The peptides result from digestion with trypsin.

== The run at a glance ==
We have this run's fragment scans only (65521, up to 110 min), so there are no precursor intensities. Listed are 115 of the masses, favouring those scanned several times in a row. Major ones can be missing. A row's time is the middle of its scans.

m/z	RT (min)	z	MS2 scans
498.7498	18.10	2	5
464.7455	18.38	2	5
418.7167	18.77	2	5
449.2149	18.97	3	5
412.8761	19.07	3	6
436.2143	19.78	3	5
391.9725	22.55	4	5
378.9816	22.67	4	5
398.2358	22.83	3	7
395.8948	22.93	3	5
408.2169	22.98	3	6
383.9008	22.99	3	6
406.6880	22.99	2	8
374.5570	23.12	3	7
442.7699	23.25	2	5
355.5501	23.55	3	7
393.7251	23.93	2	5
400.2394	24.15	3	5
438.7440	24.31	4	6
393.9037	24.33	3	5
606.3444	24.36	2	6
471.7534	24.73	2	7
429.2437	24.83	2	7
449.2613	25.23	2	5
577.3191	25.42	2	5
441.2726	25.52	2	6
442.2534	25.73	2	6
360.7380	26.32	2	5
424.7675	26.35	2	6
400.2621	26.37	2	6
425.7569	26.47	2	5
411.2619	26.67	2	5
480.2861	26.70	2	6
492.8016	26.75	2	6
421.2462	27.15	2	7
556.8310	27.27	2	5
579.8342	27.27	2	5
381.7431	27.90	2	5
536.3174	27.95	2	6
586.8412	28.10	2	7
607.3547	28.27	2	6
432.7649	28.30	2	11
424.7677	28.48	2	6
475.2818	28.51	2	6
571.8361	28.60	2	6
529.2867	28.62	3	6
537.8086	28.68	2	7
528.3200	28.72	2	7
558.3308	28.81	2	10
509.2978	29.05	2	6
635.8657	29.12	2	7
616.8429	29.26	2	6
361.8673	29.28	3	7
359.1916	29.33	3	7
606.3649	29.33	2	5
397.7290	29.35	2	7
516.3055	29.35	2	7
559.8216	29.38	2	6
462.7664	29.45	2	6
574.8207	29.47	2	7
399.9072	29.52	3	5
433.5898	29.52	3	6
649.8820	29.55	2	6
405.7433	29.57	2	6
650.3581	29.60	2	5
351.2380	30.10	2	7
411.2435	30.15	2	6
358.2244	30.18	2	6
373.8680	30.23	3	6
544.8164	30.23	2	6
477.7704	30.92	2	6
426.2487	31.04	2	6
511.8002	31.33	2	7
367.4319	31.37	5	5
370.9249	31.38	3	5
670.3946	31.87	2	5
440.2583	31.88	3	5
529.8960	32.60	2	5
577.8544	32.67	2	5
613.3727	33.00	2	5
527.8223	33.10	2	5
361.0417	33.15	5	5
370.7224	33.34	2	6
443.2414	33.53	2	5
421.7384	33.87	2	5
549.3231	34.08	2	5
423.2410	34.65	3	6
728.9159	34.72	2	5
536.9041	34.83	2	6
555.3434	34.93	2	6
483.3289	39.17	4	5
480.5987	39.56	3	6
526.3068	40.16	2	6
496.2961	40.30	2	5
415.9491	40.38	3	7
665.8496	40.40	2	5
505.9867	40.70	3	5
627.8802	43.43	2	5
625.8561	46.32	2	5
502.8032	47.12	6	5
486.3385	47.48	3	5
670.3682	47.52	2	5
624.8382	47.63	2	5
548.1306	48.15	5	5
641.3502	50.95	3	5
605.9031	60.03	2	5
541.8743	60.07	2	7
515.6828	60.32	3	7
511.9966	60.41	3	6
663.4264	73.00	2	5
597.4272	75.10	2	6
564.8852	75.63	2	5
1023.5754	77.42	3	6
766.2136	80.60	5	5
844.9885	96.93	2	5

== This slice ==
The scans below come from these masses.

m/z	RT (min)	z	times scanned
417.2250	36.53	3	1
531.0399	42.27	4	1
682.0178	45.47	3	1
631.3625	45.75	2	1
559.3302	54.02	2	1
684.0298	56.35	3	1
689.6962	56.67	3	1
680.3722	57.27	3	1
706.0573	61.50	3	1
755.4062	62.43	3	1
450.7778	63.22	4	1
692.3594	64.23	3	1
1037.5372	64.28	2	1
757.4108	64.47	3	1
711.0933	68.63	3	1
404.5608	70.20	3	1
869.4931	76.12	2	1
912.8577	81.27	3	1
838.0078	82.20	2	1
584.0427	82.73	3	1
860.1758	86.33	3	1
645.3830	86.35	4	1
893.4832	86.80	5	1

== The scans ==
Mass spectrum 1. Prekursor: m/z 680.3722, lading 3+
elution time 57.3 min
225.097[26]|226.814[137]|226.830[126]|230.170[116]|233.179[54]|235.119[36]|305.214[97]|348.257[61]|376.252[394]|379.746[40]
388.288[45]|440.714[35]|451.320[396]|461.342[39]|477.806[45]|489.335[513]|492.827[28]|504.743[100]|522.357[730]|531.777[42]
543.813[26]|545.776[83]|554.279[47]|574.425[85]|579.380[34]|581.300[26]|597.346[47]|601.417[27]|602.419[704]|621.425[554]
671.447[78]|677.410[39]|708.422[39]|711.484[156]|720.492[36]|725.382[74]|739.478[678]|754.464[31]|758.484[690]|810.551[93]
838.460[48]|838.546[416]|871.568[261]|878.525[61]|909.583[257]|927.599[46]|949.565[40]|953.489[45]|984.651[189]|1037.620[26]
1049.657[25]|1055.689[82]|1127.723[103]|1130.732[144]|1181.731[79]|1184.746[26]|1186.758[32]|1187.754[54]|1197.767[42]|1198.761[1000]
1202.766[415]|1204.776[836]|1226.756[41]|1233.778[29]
Proposed sequence: (+304.21)-DGTFIN(+0.98)HAGLEQK(+304.21) (confidence 0.60)
What each peak is:
451.320: y1
305.214: intact tag
545.776: b7^2
725.382: b4
878.525: y5
838.460: b5
953.489: b6
949.565: y6
708.422: y3
579.380: y2
581.300: b8^2
543.813: y7^2

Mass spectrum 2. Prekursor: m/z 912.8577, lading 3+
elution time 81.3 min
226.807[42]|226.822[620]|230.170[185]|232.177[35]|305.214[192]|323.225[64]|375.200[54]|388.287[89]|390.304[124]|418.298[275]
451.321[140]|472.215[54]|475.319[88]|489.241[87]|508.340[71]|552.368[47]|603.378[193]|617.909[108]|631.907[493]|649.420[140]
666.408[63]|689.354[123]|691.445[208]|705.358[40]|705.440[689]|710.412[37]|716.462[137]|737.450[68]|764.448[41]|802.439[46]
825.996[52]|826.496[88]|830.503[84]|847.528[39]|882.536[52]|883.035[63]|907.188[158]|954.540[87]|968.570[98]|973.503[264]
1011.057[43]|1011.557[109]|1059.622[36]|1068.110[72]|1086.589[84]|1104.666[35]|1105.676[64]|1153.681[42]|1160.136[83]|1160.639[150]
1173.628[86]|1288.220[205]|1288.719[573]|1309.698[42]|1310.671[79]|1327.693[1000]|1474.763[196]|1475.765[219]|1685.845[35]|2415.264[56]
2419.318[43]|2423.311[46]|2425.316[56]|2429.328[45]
Proposed sequence: (+304.21)-LGQLNK(+304.21)FPGSLGNLSINAER (confidence 0.99)
What each peak is:
1327.693: y13
705.440: b7^2
631.907: b6^2
418.298: b1
973.503: y9
1475.765: y14 13C
1474.763: y14
603.378: b3
305.214: intact tag
907.188: prec-NH3^3
1160.639: y19^2 13C
716.462: b4
390.304: a1
689.354: y6
826.496: b10^2 13C
475.319: b2
489.241: y4
1173.628: y11
1086.589: y10
830.503: b5
1160.136: y19^2
1310.671: y13-NH3
883.035: b11^2 13C
472.215: y4-NH3
375.200: y3
882.536: b11^2
825.996: b10^2
802.439: y7
1011.057: y16^2
1059.622: b15-NH3^2

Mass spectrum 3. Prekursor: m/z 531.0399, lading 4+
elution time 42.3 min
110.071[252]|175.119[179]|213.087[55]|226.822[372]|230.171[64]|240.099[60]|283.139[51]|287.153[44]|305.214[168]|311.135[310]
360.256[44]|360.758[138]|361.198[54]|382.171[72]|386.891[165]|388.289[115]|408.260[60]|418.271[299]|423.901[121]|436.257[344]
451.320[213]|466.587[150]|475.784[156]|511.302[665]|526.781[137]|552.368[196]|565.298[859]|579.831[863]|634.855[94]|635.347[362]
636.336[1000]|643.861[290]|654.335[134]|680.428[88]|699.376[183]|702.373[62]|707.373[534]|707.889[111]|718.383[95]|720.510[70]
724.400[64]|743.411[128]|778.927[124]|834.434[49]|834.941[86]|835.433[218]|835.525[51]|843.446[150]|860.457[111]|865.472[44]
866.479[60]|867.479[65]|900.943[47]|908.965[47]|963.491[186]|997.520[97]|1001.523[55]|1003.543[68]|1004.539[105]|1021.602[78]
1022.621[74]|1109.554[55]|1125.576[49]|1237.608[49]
Proposed sequence: (+304.21)-MEAAQQHADDK(+304.21)IR (confidence 0.99)
What each peak is:
636.336: b3
579.831: y7^2
565.298: b2
511.302: y6^2
707.373: b4
635.347: y8-NH3^2
436.257: b1
418.271: y4^2
643.861: y8^2
110.071: immonium H
835.433: b5
963.491: b6
699.376: y9-NH3^2
175.119: y1
305.214: intact tag
386.891: y7^3
475.784: y5^2
843.446: y12^2
360.758: y3^2
526.781: prec-NH3^4
743.411: y10^2
778.927: y11^2
707.889: y9^2
634.855: y8-H2O^2
834.941: y12-NH3^2
1021.602: y6
720.510: y3
408.260: a1
835.525: y4
908.965: b11-NH3^2

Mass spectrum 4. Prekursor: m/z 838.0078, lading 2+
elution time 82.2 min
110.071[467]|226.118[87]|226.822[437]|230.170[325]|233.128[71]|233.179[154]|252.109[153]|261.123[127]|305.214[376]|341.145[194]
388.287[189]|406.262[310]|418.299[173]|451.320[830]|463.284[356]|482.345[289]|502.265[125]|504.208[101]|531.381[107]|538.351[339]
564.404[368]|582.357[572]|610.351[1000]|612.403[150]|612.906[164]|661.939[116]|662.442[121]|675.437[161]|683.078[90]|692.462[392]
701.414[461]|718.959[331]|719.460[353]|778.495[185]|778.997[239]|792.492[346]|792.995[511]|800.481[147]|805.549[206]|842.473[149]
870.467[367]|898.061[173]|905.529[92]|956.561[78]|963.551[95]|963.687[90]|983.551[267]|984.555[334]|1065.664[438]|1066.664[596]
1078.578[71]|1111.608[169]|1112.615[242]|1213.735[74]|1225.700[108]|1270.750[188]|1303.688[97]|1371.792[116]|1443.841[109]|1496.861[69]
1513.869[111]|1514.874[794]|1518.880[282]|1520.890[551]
Proposed sequence: (+304.21)-TGFPYIQLK(+304.21) (confidence 0.99)
What each peak is:
610.351: b3
451.320: y1
582.357: a3
1065.664: y6
692.462: y3
305.214: intact tag
564.404: y2
870.467: b5
463.284: b2
406.262: b1
983.551: b6
805.549: y4
1111.608: b7
675.437: y3-NH3
842.473: a5
502.265: int PYIQ
Likely interfering peptide: (+304.21)-LLK(+304.21)PYVGGFPLHNPQDYVYSK(+304.21) (4+), giving b2 531.381, y2 538.351, y3 701.414, y4 800.481, y5 963.551, b3 963.687, y6 1078.578, y8 1303.688

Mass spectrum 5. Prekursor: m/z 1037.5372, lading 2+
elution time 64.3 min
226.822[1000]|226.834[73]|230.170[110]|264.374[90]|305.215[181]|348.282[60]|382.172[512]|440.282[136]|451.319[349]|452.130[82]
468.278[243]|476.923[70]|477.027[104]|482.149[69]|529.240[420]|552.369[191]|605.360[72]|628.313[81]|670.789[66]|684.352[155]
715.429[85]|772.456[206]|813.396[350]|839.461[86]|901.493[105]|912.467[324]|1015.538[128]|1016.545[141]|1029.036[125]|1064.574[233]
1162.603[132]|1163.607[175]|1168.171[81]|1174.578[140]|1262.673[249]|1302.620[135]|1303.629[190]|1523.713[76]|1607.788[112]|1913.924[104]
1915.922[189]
Proposed sequence: (+304.21)-YSEEVFNEGYTK(+304.21) (confidence 0.99)
What each peak is:
813.396: b4
451.319: y1
912.467: b5
468.278: b1
772.456: y4
552.369: y2
1303.629: b8 13C
305.215: intact tag
1163.607: y7 13C
684.352: b3
1016.545: y6 13C
440.282: a1
1302.620: b8
1162.603: y7
1015.538: y6
901.493: y5
715.429: y3

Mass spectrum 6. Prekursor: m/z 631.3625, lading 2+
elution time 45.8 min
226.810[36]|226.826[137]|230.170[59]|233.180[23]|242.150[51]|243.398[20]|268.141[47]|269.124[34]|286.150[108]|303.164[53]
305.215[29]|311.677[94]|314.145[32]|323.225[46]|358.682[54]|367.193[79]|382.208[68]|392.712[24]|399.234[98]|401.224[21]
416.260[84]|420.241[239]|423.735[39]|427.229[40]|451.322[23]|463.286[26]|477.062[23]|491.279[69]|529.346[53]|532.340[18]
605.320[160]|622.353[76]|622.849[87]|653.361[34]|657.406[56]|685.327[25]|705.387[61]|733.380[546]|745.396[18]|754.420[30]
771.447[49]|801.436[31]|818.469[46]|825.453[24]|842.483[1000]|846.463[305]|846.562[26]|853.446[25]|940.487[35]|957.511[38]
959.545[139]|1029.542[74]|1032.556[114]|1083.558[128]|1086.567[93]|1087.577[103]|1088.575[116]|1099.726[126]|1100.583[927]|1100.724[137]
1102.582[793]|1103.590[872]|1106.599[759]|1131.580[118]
Proposed sequence: (+304.21)-DANQILQR (confidence 0.99)
What each peak is:
842.483: y7
733.380: b4
846.463: b5
420.241: b1
605.320: b3
959.545: b6
286.150: y2-NH3
399.234: y3-NH3
622.849: prec-NH3^2
416.260: y3
622.353: prec-H2O^2
491.279: b2
705.387: a4
657.406: y5
529.346: y4
771.447: y6
818.469: a5
427.229: int ANQI
314.145: int ANQ
754.420: y6-NH3
305.215: intact tag
463.286: a2
825.453: y7-NH3

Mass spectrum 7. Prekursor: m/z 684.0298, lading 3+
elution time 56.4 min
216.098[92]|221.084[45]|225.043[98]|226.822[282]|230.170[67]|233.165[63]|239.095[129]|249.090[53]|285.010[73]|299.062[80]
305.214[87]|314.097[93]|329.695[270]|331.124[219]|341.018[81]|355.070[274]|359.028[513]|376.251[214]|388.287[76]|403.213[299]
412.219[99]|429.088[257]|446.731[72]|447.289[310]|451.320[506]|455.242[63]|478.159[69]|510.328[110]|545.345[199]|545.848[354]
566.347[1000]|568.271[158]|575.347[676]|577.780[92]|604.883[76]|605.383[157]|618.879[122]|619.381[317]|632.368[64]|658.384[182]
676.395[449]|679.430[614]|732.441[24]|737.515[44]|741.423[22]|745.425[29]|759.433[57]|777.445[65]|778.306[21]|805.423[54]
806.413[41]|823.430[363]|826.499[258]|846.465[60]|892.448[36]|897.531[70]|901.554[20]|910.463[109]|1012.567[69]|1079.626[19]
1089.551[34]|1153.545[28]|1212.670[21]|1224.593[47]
Proposed sequence: (+304.21)-AAQTM(+15.99)SQDAFIDK(+304.21) (confidence 0.99)
What each peak is:
566.347: y2
575.347: b3
679.430: y3
451.320: y1
676.395: b4
823.430: b5
447.289: b2
826.499: y4
331.124: int SQD
376.251: b1
658.384: b4-H2O
910.463: b6
216.098: int SQ
305.214: intact tag
897.531: y5
478.159: int M(+15.99)SQD
1012.567: y6
846.465: b6-CH4SO
759.433: b5-CH4SO
805.423: b5-H2O
249.090: int TM(+15.99)
1224.593: b9
892.448: b6-H2O
1089.551: b8-CH4SO
1153.545: b8

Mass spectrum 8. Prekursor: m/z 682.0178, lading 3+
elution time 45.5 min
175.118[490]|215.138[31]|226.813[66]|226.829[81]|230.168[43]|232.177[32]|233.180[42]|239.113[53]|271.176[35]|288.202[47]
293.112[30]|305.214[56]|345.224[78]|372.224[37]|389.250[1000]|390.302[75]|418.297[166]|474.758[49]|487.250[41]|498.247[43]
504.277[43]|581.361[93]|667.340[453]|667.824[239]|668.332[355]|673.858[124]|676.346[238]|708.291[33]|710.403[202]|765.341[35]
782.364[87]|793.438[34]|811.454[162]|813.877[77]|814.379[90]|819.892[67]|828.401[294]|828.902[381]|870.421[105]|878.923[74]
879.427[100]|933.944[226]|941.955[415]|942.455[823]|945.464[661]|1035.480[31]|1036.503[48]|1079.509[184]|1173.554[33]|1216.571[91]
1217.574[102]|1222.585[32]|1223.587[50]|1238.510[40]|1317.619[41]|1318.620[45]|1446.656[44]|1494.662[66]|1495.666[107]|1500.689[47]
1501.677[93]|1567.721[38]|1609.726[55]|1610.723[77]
Proposed sequence: (+304.21)-IYETHTGRDYDTLR (confidence 0.99)
What each peak is:
389.250: y3
175.118: y1
667.340: y5
828.902: b11^2 13C
668.332: y11^2 13C
828.401: b11^2
667.824: y11^2
676.346: prec-NH3^3
710.403: b3
1079.509: y9-NH3
418.297: b1
811.454: b4
1217.574: y10-NH3 13C
879.427: b12^2 13C
581.361: b2
1216.571: y10-NH3
814.379: y13^2 13C
782.364: y6
813.877: y13^2
1610.723: y13-NH3 13C
390.302: a1
878.923: b12^2
819.892: b11-NH3^2
305.214: intact tag
1609.726: y13-NH3
239.113: int TH
474.758: b5^2
288.202: y2
1318.620: y11-NH3 13C
1446.656: y12-NH3
498.247: y8^2
504.277: y4
1317.619: y11-NH3
487.250: y4-NH3
372.224: y3-NH3
765.341: y6-NH3
271.176: y2-NH3
793.438: b4-H2O
215.138: int TL
293.112: int YE

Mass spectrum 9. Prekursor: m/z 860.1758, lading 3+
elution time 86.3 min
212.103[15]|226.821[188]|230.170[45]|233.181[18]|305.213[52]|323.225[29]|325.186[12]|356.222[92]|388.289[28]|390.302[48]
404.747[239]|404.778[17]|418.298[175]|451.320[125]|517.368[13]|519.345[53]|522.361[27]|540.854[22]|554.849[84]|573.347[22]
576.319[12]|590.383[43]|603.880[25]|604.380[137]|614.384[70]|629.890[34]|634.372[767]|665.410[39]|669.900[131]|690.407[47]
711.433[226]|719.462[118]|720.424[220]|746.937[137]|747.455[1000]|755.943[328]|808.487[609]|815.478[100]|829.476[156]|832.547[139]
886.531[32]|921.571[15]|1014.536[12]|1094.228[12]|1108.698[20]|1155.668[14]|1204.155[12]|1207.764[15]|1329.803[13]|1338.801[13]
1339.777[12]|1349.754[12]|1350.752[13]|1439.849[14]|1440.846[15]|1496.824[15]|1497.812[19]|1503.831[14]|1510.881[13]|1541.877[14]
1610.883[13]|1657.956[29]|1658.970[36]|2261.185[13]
Proposed sequence: (+304.21)-LK(+304.21)EEVMTAFIPPYK(+304.21) (confidence 0.99)
What each peak is:
808.487: y4
755.943: b8^2
404.747: y4^2
711.433: y3
720.424: b7^2
418.298: b1
829.476: b9^2
746.937: b8-H2O^2
604.380: b5^2
669.900: b6^2
451.320: y1
356.222: y3^2
554.849: b4^2
614.384: y2
305.213: intact tag
390.302: a1
1658.970: b9 13C
1657.956: b9
1440.846: b7 13C
1207.764: b5
921.571: y5
1439.849: b7
1338.801: b6
1510.881: b8

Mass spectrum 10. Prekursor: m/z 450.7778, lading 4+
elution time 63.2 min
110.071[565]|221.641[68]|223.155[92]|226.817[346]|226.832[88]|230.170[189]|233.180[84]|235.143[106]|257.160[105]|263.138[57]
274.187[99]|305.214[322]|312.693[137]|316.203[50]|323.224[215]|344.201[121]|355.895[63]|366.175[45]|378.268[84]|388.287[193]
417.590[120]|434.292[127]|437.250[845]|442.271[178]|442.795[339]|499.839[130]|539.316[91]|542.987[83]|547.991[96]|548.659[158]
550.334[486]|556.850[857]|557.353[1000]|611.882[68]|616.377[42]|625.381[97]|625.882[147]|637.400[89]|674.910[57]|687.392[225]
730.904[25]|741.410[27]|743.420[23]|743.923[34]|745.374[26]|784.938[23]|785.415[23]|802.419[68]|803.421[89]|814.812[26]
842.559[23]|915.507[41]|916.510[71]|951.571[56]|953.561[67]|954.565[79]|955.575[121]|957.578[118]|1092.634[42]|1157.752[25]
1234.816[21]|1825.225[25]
Proposed sequence: (+304.21)-FK(+304.21)LDHIYVR selected as M+1 (confidence 0.99)
What each peak is:
557.353: b4^2 13C
556.850: b4^2
437.250: y3
110.071: immonium H
550.334: y4
442.795: b2^2
305.214: intact tag
687.392: y5
625.882: b5^2 13C
344.201: y5^2
235.143: int YV-CO
257.160: y2-NH3
274.187: y2
625.381: b5^2
803.421: y6 13C
916.510: y7 13C
802.419: y6
263.138: int YV
366.175: int LDH
616.377: b5-H2O^2
915.507: y7

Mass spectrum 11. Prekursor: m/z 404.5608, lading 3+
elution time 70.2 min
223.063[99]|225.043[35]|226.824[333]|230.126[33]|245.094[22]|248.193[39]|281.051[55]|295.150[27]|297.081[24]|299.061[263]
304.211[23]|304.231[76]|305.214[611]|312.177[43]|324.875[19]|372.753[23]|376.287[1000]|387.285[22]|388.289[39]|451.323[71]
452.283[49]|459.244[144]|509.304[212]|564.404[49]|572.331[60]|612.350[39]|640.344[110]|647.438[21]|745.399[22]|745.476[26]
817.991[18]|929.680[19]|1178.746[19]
Proposed sequence: (+304.21)-FGMIFHR (confidence 0.99)
What each peak is:
305.214: intact tag
509.304: b2
459.244: y3
640.344: b3
572.331: y4
452.283: b1
312.177: y2
612.350: a3
230.126: y3^2
295.150: y2-NH3

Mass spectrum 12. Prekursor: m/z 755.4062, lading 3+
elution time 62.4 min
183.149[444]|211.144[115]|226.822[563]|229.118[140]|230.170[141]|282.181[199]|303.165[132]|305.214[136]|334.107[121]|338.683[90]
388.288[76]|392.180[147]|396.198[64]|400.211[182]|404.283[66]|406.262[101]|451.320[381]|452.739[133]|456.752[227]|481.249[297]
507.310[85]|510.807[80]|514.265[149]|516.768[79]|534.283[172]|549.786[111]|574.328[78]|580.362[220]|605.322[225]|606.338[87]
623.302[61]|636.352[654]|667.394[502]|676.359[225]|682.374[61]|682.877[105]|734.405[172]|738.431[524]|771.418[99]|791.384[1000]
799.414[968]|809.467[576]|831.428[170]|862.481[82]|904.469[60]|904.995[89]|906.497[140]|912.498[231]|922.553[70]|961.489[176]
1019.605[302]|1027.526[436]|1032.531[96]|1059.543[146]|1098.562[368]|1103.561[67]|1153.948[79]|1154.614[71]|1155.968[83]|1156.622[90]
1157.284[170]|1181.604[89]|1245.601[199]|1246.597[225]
Proposed sequence: (+304.21)-TTEYIDAM(+15.99)PIAASEK(+304.21) (confidence 0.99)
What each peak is:
799.414: b4
636.352: b3
809.467: y5
738.431: y4
667.394: y3
183.149: int PI-CO
1027.526: b6
451.320: y1
1098.562: b7
1019.605: y7
912.498: b5
1246.597: b8 13C
580.362: y2
282.181: int PIA
1245.601: b8
392.180: int YID
229.118: int ID
305.214: intact tag
334.107: int DAM(+15.99)
211.144: int PI
406.262: b1
771.418: a4
1181.604: b8-CH4SO
507.310: b2
922.553: y6
Likely interfering peptide: (+304.21)-NDAADLGAAGGM(+15.99)GGMGGMGGM(+15.99)M (3+), giving b2 534.283, b3 605.322, b4 676.359, b5 791.384, b6 904.469, b7 961.489, b8 1032.531, b9 1103.561

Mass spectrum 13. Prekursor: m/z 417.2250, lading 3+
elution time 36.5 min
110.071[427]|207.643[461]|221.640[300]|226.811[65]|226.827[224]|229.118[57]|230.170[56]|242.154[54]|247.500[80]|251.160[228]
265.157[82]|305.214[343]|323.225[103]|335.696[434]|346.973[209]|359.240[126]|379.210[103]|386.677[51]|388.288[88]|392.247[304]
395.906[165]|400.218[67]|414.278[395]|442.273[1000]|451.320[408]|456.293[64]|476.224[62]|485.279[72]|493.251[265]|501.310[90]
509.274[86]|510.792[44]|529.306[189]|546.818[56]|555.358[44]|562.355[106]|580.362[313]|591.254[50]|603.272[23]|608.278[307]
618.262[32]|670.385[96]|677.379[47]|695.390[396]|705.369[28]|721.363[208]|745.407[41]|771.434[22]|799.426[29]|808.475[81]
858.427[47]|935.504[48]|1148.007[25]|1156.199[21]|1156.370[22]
Proposed sequence: (+304.21)-SHLDNGFR (confidence 0.99)
What each peak is:
110.071: immonium H
305.214: intact tag
608.278: y5
392.247: b1
493.251: y4
721.363: y6
529.306: b2
379.210: y3
501.310: a2
265.157: b2^2
476.224: y4-NH3
591.254: y5-NH3
858.427: y7

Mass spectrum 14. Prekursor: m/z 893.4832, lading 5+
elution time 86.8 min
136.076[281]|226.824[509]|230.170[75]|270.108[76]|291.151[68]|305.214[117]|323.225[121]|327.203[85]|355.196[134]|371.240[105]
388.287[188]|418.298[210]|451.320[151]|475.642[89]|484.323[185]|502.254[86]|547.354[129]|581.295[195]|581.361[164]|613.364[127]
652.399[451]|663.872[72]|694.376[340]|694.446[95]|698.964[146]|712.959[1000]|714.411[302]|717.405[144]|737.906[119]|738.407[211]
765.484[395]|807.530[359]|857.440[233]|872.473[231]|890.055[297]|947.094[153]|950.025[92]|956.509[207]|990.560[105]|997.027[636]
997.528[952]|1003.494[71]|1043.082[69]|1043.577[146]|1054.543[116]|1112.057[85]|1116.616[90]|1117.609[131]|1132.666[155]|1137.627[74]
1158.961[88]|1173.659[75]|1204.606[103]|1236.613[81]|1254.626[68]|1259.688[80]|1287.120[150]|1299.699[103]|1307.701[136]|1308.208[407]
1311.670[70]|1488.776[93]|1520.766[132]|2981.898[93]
Proposed sequence: (+304.21)-IYAILNK(+304.21)PTGVLTTM(+15.99)DDPHDRPTVAEYLTELPVR (confidence 0.90)
What each peak is:
712.959: b7^2
997.528: y17^2 13C
997.027: y17^2
652.399: b3
765.484: b4
714.411: y6
890.055: b11^2
136.076: immonium Y
418.298: b1
484.323: y4
581.361: b2
355.196: int PTGV
613.364: y5
305.214: intact tag
1054.543: y18^2
990.560: y8
371.240: y3
1116.616: prec^4
1112.057: y19^2

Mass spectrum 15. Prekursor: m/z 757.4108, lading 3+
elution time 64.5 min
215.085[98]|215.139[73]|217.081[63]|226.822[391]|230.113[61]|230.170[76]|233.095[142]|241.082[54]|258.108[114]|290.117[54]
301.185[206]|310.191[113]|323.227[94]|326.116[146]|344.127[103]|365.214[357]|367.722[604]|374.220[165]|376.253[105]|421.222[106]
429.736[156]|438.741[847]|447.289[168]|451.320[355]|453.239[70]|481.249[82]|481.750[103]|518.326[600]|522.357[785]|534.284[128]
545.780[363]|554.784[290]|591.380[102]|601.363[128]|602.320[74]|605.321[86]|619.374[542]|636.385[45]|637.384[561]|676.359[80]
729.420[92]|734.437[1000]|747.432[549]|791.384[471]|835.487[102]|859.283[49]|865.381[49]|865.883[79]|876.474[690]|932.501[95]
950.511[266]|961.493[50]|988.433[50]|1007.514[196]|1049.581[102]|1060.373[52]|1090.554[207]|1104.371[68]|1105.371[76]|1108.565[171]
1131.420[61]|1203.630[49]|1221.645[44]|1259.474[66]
Proposed sequence: (+304.21)-AAATQEMTLVDTPN(+0.98)AK(+304.21) (confidence 0.99)
What each peak is:
734.437: y4
522.357: y2
876.474: b6
367.722: y4^2
518.326: b3
637.384: y3
747.432: b5
619.374: b4
451.320: y1
950.511: y6
1090.554: b8-H2O
1007.514: b7
1108.565: b8
447.289: b2
233.095: int MT
601.363: b4-H2O
258.108: int QE
376.253: b1
835.487: y5
591.380: a4
1049.581: y7
215.085: int MT-H2O
932.501: y6-H2O
729.420: b5-H2O
215.139: int TL
217.081: int DT
230.113: int TQ
1203.630: b9-H2O
1221.645: b9

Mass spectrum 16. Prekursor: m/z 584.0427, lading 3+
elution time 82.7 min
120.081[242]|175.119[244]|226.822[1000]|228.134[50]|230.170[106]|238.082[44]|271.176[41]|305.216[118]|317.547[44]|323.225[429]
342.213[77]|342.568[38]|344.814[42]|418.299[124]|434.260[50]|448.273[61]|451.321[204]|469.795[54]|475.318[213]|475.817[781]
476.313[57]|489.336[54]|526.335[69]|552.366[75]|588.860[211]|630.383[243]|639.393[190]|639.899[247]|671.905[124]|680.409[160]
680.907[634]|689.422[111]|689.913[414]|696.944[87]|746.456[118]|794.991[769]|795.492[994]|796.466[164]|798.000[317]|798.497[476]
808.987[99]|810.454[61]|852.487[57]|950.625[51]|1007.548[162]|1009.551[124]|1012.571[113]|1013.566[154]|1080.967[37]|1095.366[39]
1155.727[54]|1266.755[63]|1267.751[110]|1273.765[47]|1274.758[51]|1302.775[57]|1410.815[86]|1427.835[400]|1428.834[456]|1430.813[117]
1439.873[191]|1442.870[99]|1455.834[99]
Proposed sequence: unassigned

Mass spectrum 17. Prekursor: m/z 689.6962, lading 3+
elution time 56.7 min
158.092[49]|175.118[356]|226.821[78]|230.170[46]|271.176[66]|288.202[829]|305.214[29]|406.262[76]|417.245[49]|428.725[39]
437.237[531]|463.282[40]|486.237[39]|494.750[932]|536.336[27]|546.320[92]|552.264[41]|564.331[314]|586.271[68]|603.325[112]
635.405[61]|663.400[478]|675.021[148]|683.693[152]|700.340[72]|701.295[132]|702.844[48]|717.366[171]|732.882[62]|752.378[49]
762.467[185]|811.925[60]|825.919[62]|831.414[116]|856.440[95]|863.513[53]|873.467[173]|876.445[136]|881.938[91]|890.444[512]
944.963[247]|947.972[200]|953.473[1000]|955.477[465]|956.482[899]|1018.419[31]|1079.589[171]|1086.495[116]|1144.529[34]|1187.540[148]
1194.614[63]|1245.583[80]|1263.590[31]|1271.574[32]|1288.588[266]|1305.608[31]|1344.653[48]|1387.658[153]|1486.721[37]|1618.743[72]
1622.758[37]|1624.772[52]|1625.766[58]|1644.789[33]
Proposed sequence: (+304.21)-TGTVVTTDDRNWELR (confidence 0.99)
What each peak is:
494.750: y7^2
288.202: y2
437.237: y6^2
890.444: b13^2
663.400: b4
175.118: y1
564.331: b3
1288.588: y10-NH3
762.467: b5
873.467: y6
1079.589: b8
717.366: y5
1387.658: y11-NH3
683.693: prec-H2O^3
1187.540: y9-NH3
831.414: y14^2
1086.495: y8-NH3
603.325: y4
856.440: y6-NH3
546.320: b3-H2O
881.938: b13-NH3^2
406.262: b1
700.340: y5-NH3
586.271: int RNWE
271.176: y2-NH3
1194.614: b9
825.919: b12^2
732.882: b11^2
635.405: a4
863.513: b6
417.245: y3
752.378: y12^2
158.092: y1-NH3
702.844: y11^2
552.264: y8^2
463.282: b2
486.237: y7-NH3^2
428.725: y6-NH3^2
1486.721: y12-NH3
1644.789: y14-NH3
1305.608: y10
305.214: intact tag
536.336: a3

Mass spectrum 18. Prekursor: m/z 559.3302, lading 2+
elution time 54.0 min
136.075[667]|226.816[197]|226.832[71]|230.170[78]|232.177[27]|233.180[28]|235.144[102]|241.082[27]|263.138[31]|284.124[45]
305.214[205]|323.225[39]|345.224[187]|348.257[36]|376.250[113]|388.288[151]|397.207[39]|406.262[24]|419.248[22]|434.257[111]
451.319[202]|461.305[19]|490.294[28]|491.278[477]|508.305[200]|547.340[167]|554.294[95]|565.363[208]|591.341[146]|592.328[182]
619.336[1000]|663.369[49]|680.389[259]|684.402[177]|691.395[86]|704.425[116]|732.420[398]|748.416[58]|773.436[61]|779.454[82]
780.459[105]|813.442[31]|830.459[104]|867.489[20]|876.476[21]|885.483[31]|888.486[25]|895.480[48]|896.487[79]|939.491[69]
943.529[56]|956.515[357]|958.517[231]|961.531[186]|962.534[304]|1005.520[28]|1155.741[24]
Proposed sequence: (+304.21)-ELPEGLR (confidence 0.90)
What each peak is:
305.214: intact tag
345.224: y3
684.402: y6
547.340: b2
434.257: b1
830.459: b5
554.294: y5-NH3
773.436: b4
406.262: a1
Likely interfering peptide: (+304.21)-ADQIYVDNK(+304.21) (3+), giving y1 451.319, b2 491.278, y2 565.363, b3 619.336, y3 680.389, b4 732.420, y4 779.454, b5 895.480

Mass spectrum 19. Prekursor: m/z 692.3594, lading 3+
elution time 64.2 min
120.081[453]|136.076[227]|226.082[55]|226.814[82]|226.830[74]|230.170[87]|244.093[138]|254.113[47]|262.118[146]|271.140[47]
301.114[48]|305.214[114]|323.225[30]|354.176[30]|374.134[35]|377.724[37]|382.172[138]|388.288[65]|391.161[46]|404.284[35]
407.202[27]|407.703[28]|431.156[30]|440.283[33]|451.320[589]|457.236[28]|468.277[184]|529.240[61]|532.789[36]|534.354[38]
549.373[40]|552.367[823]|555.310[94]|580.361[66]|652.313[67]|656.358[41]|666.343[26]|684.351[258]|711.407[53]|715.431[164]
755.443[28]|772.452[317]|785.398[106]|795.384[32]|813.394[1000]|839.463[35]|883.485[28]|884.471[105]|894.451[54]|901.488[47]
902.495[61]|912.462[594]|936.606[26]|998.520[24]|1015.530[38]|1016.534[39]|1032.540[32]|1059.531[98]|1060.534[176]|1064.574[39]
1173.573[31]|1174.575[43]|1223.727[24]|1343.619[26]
Proposed sequence: (+304.21)-YSEEVFNEGYTK(+304.21) selected as M+1 (confidence 0.99)
What each peak is:
813.394: b4
552.367: y2
912.462: b5
451.320: y1
120.081: immonium F
772.452: y4
684.351: b3
136.076: immonium Y
468.277: b1
1060.534: b6 13C
715.431: y3
262.118: int FN
244.093: int NE
305.214: intact tag
785.398: a4
884.471: y5-NH3
1059.531: b6
555.310: b2
902.495: y5 13C
226.082: int NE-H2O
894.451: b5-H2O
301.114: int NEG
901.488: y5
391.161: int FNE
1174.575: b7 13C
656.358: a3
1016.534: y6 13C
1015.530: y6
534.354: y2-H2O
377.724: y4-H2O^2
440.283: a1
795.384: b4-H2O
1173.573: b7
883.485: y5-H2O
666.343: b3-H2O

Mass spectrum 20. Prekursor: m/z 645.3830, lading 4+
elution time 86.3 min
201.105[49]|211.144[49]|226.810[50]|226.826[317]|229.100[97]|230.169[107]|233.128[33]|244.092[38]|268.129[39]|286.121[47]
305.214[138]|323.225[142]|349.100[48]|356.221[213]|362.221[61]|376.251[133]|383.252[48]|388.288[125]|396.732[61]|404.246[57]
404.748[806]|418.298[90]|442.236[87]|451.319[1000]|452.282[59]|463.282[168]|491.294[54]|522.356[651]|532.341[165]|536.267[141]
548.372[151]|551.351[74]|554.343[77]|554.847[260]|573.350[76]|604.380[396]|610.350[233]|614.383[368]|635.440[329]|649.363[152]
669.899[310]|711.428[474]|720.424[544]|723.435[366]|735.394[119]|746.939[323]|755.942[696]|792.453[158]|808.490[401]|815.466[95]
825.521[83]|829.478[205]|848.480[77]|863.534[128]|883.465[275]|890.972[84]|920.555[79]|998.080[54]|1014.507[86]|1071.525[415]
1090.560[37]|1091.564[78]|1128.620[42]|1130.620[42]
Same neutral mass as scan 9, at another charge and at about the same time. The peaks in common include scan 9's b7^2, b8^2, b9^2, y1, y2, y3^2, y4 and y4^2.
Proposed sequence: (+304.21)-LK(+304.21)EEVMTAFIPPYK(+304.21) (confidence 0.99)
What each peak is:
451.319: y1
404.748: y4^2
755.942: b8^2
720.424: b7^2
808.490: y4
604.380: b5^2
614.383: y2
746.939: b8-H2O^2
669.899: b6^2
554.847: b4^2
356.221: y3^2
829.478: b9^2
305.214: intact tag
418.298: b1
211.144: int IP

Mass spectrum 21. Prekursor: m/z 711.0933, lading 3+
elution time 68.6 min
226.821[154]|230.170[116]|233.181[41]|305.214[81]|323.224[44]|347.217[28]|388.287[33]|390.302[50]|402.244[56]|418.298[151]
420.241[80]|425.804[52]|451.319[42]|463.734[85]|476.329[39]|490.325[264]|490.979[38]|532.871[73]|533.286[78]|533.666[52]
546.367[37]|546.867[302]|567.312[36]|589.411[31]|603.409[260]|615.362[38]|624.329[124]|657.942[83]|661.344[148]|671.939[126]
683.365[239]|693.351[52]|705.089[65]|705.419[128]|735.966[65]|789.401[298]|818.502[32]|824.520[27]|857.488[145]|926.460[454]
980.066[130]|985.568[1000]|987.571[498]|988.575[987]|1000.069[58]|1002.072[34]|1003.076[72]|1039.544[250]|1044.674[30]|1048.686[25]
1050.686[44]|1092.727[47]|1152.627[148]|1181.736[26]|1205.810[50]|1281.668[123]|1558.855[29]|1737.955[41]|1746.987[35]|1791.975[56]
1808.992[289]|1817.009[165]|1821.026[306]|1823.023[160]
Proposed sequence: (+304.21)-LK(+304.21)EIIHQQMGGLR (confidence 0.99)
What each peak is:
926.460: y8
546.867: b4^2
789.401: y7
490.325: b3^2
603.409: b5^2
1039.544: y9
418.298: b1
1152.627: y10
661.344: y6
857.488: y12^2
705.419: prec-NH3^3
671.939: b6^2
1281.668: y11
463.734: y8^2
305.214: intact tag
533.286: y5
735.966: b7^2
705.089: prec-H2O^3
402.244: y4
425.804: b2^2
390.302: a1
1205.810: b5
1092.727: b4

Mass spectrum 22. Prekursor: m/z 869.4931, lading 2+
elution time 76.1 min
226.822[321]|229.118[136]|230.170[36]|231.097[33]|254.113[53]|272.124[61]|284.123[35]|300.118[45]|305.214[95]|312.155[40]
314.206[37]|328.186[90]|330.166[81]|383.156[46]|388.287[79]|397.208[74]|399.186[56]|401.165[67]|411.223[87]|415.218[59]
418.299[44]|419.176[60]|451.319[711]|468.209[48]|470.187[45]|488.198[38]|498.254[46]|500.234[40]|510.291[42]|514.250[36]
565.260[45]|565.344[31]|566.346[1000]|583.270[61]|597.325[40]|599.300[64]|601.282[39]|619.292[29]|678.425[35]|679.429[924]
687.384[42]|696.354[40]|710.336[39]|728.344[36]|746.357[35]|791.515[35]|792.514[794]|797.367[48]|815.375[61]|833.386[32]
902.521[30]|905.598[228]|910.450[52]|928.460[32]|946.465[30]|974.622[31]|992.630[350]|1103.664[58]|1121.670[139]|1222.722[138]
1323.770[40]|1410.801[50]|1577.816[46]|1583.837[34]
Proposed sequence: LDVSTTESLLIDK(+304.21) (confidence 0.99)
What each peak is:
566.346: y2
679.429: y3
792.514: y4
451.319: y1
992.630: y6
905.598: y5
1121.670: y7
1222.722: y8
229.118: b2
305.214: intact tag
328.186: b3
330.166: int ESL
397.208: b4-H2O
599.300: b6-H2O
815.375: b8-H2O
419.176: int STTE
415.218: b4
1103.664: y7-H2O
1410.801: y10
498.254: b5-H2O
1323.770: y9
312.155: int ESL-H2O
314.206: int SLL
728.344: b7-H2O
746.357: b7
231.097: int TE
833.386: b8
928.460: b9-H2O
974.622: y6-H2O
946.465: b9

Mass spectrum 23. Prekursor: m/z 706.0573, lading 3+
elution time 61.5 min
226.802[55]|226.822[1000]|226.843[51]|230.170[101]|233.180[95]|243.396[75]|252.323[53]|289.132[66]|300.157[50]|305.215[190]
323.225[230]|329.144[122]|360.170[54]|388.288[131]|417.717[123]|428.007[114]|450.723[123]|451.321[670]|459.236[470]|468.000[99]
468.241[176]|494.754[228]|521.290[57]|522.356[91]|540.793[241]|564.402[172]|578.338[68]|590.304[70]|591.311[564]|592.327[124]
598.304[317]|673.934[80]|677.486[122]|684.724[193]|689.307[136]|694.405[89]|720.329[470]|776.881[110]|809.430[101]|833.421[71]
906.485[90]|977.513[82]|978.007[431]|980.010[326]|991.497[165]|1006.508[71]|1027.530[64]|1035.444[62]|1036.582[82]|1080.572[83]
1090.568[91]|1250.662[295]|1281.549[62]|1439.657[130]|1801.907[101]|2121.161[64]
Proposed sequence: (+304.21)-NLGRGYDDEDILK(+304.21) (confidence 0.90)
What each peak is:
451.321: y1
720.329: b10^2
598.304: b8^2
540.793: b7^2
305.215: intact tag
564.402: y2
1439.657: b10
677.486: y3
776.881: b11^2
1080.572: b7
1036.582: y6
833.421: b12^2

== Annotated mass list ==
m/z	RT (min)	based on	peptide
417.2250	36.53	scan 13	(+304.21)-SHLDNGFR
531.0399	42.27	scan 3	(+304.21)-MEAAQQHADDK(+304.21)IR
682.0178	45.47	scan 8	(+304.21)-IYETHTGRDYDTLR
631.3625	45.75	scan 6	(+304.21)-DANQILQR
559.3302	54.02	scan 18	(+304.21)-ELPEGLR
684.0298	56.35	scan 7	(+304.21)-AAQTM(+15.99)SQDAFIDK(+304.21)
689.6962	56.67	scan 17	(+304.21)-TGTVVTTDDRNWELR
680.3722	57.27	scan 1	(+304.21)-DGTFIN(+0.98)HAGLEQK(+304.21) (uncertain)
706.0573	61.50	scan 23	(+304.21)-NLGRGYDDEDILK(+304.21)
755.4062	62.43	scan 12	(+304.21)-TTEYIDAM(+15.99)PIAASEK(+304.21)
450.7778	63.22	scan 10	(+304.21)-FK(+304.21)LDHIYVR selected as M+1
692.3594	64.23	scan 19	(+304.21)-YSEEVFNEGYTK(+304.21) selected as M+1
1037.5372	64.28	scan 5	(+304.21)-YSEEVFNEGYTK(+304.21)
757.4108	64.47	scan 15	(+304.21)-AAATQEMTLVDTPN(+0.98)AK(+304.21)
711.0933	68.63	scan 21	(+304.21)-LK(+304.21)EIIHQQMGGLR
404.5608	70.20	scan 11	(+304.21)-FGMIFHR
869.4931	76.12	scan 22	LDVSTTESLLIDK(+304.21)
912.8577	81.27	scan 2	(+304.21)-LGQLNK(+304.21)FPGSLGNLSINAER
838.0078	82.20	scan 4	(+304.21)-TGFPYIQLK(+304.21)
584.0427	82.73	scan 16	unknown
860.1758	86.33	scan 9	(+304.21)-LK(+304.21)EEVMTAFIPPYK(+304.21)
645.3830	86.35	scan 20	(+304.21)-LK(+304.21)EEVMTAFIPPYK(+304.21)
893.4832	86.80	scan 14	(+304.21)-IYAILNK(+304.21)PTGVLTTM(+15.99)DDPHDRPTVAEYLTELPVR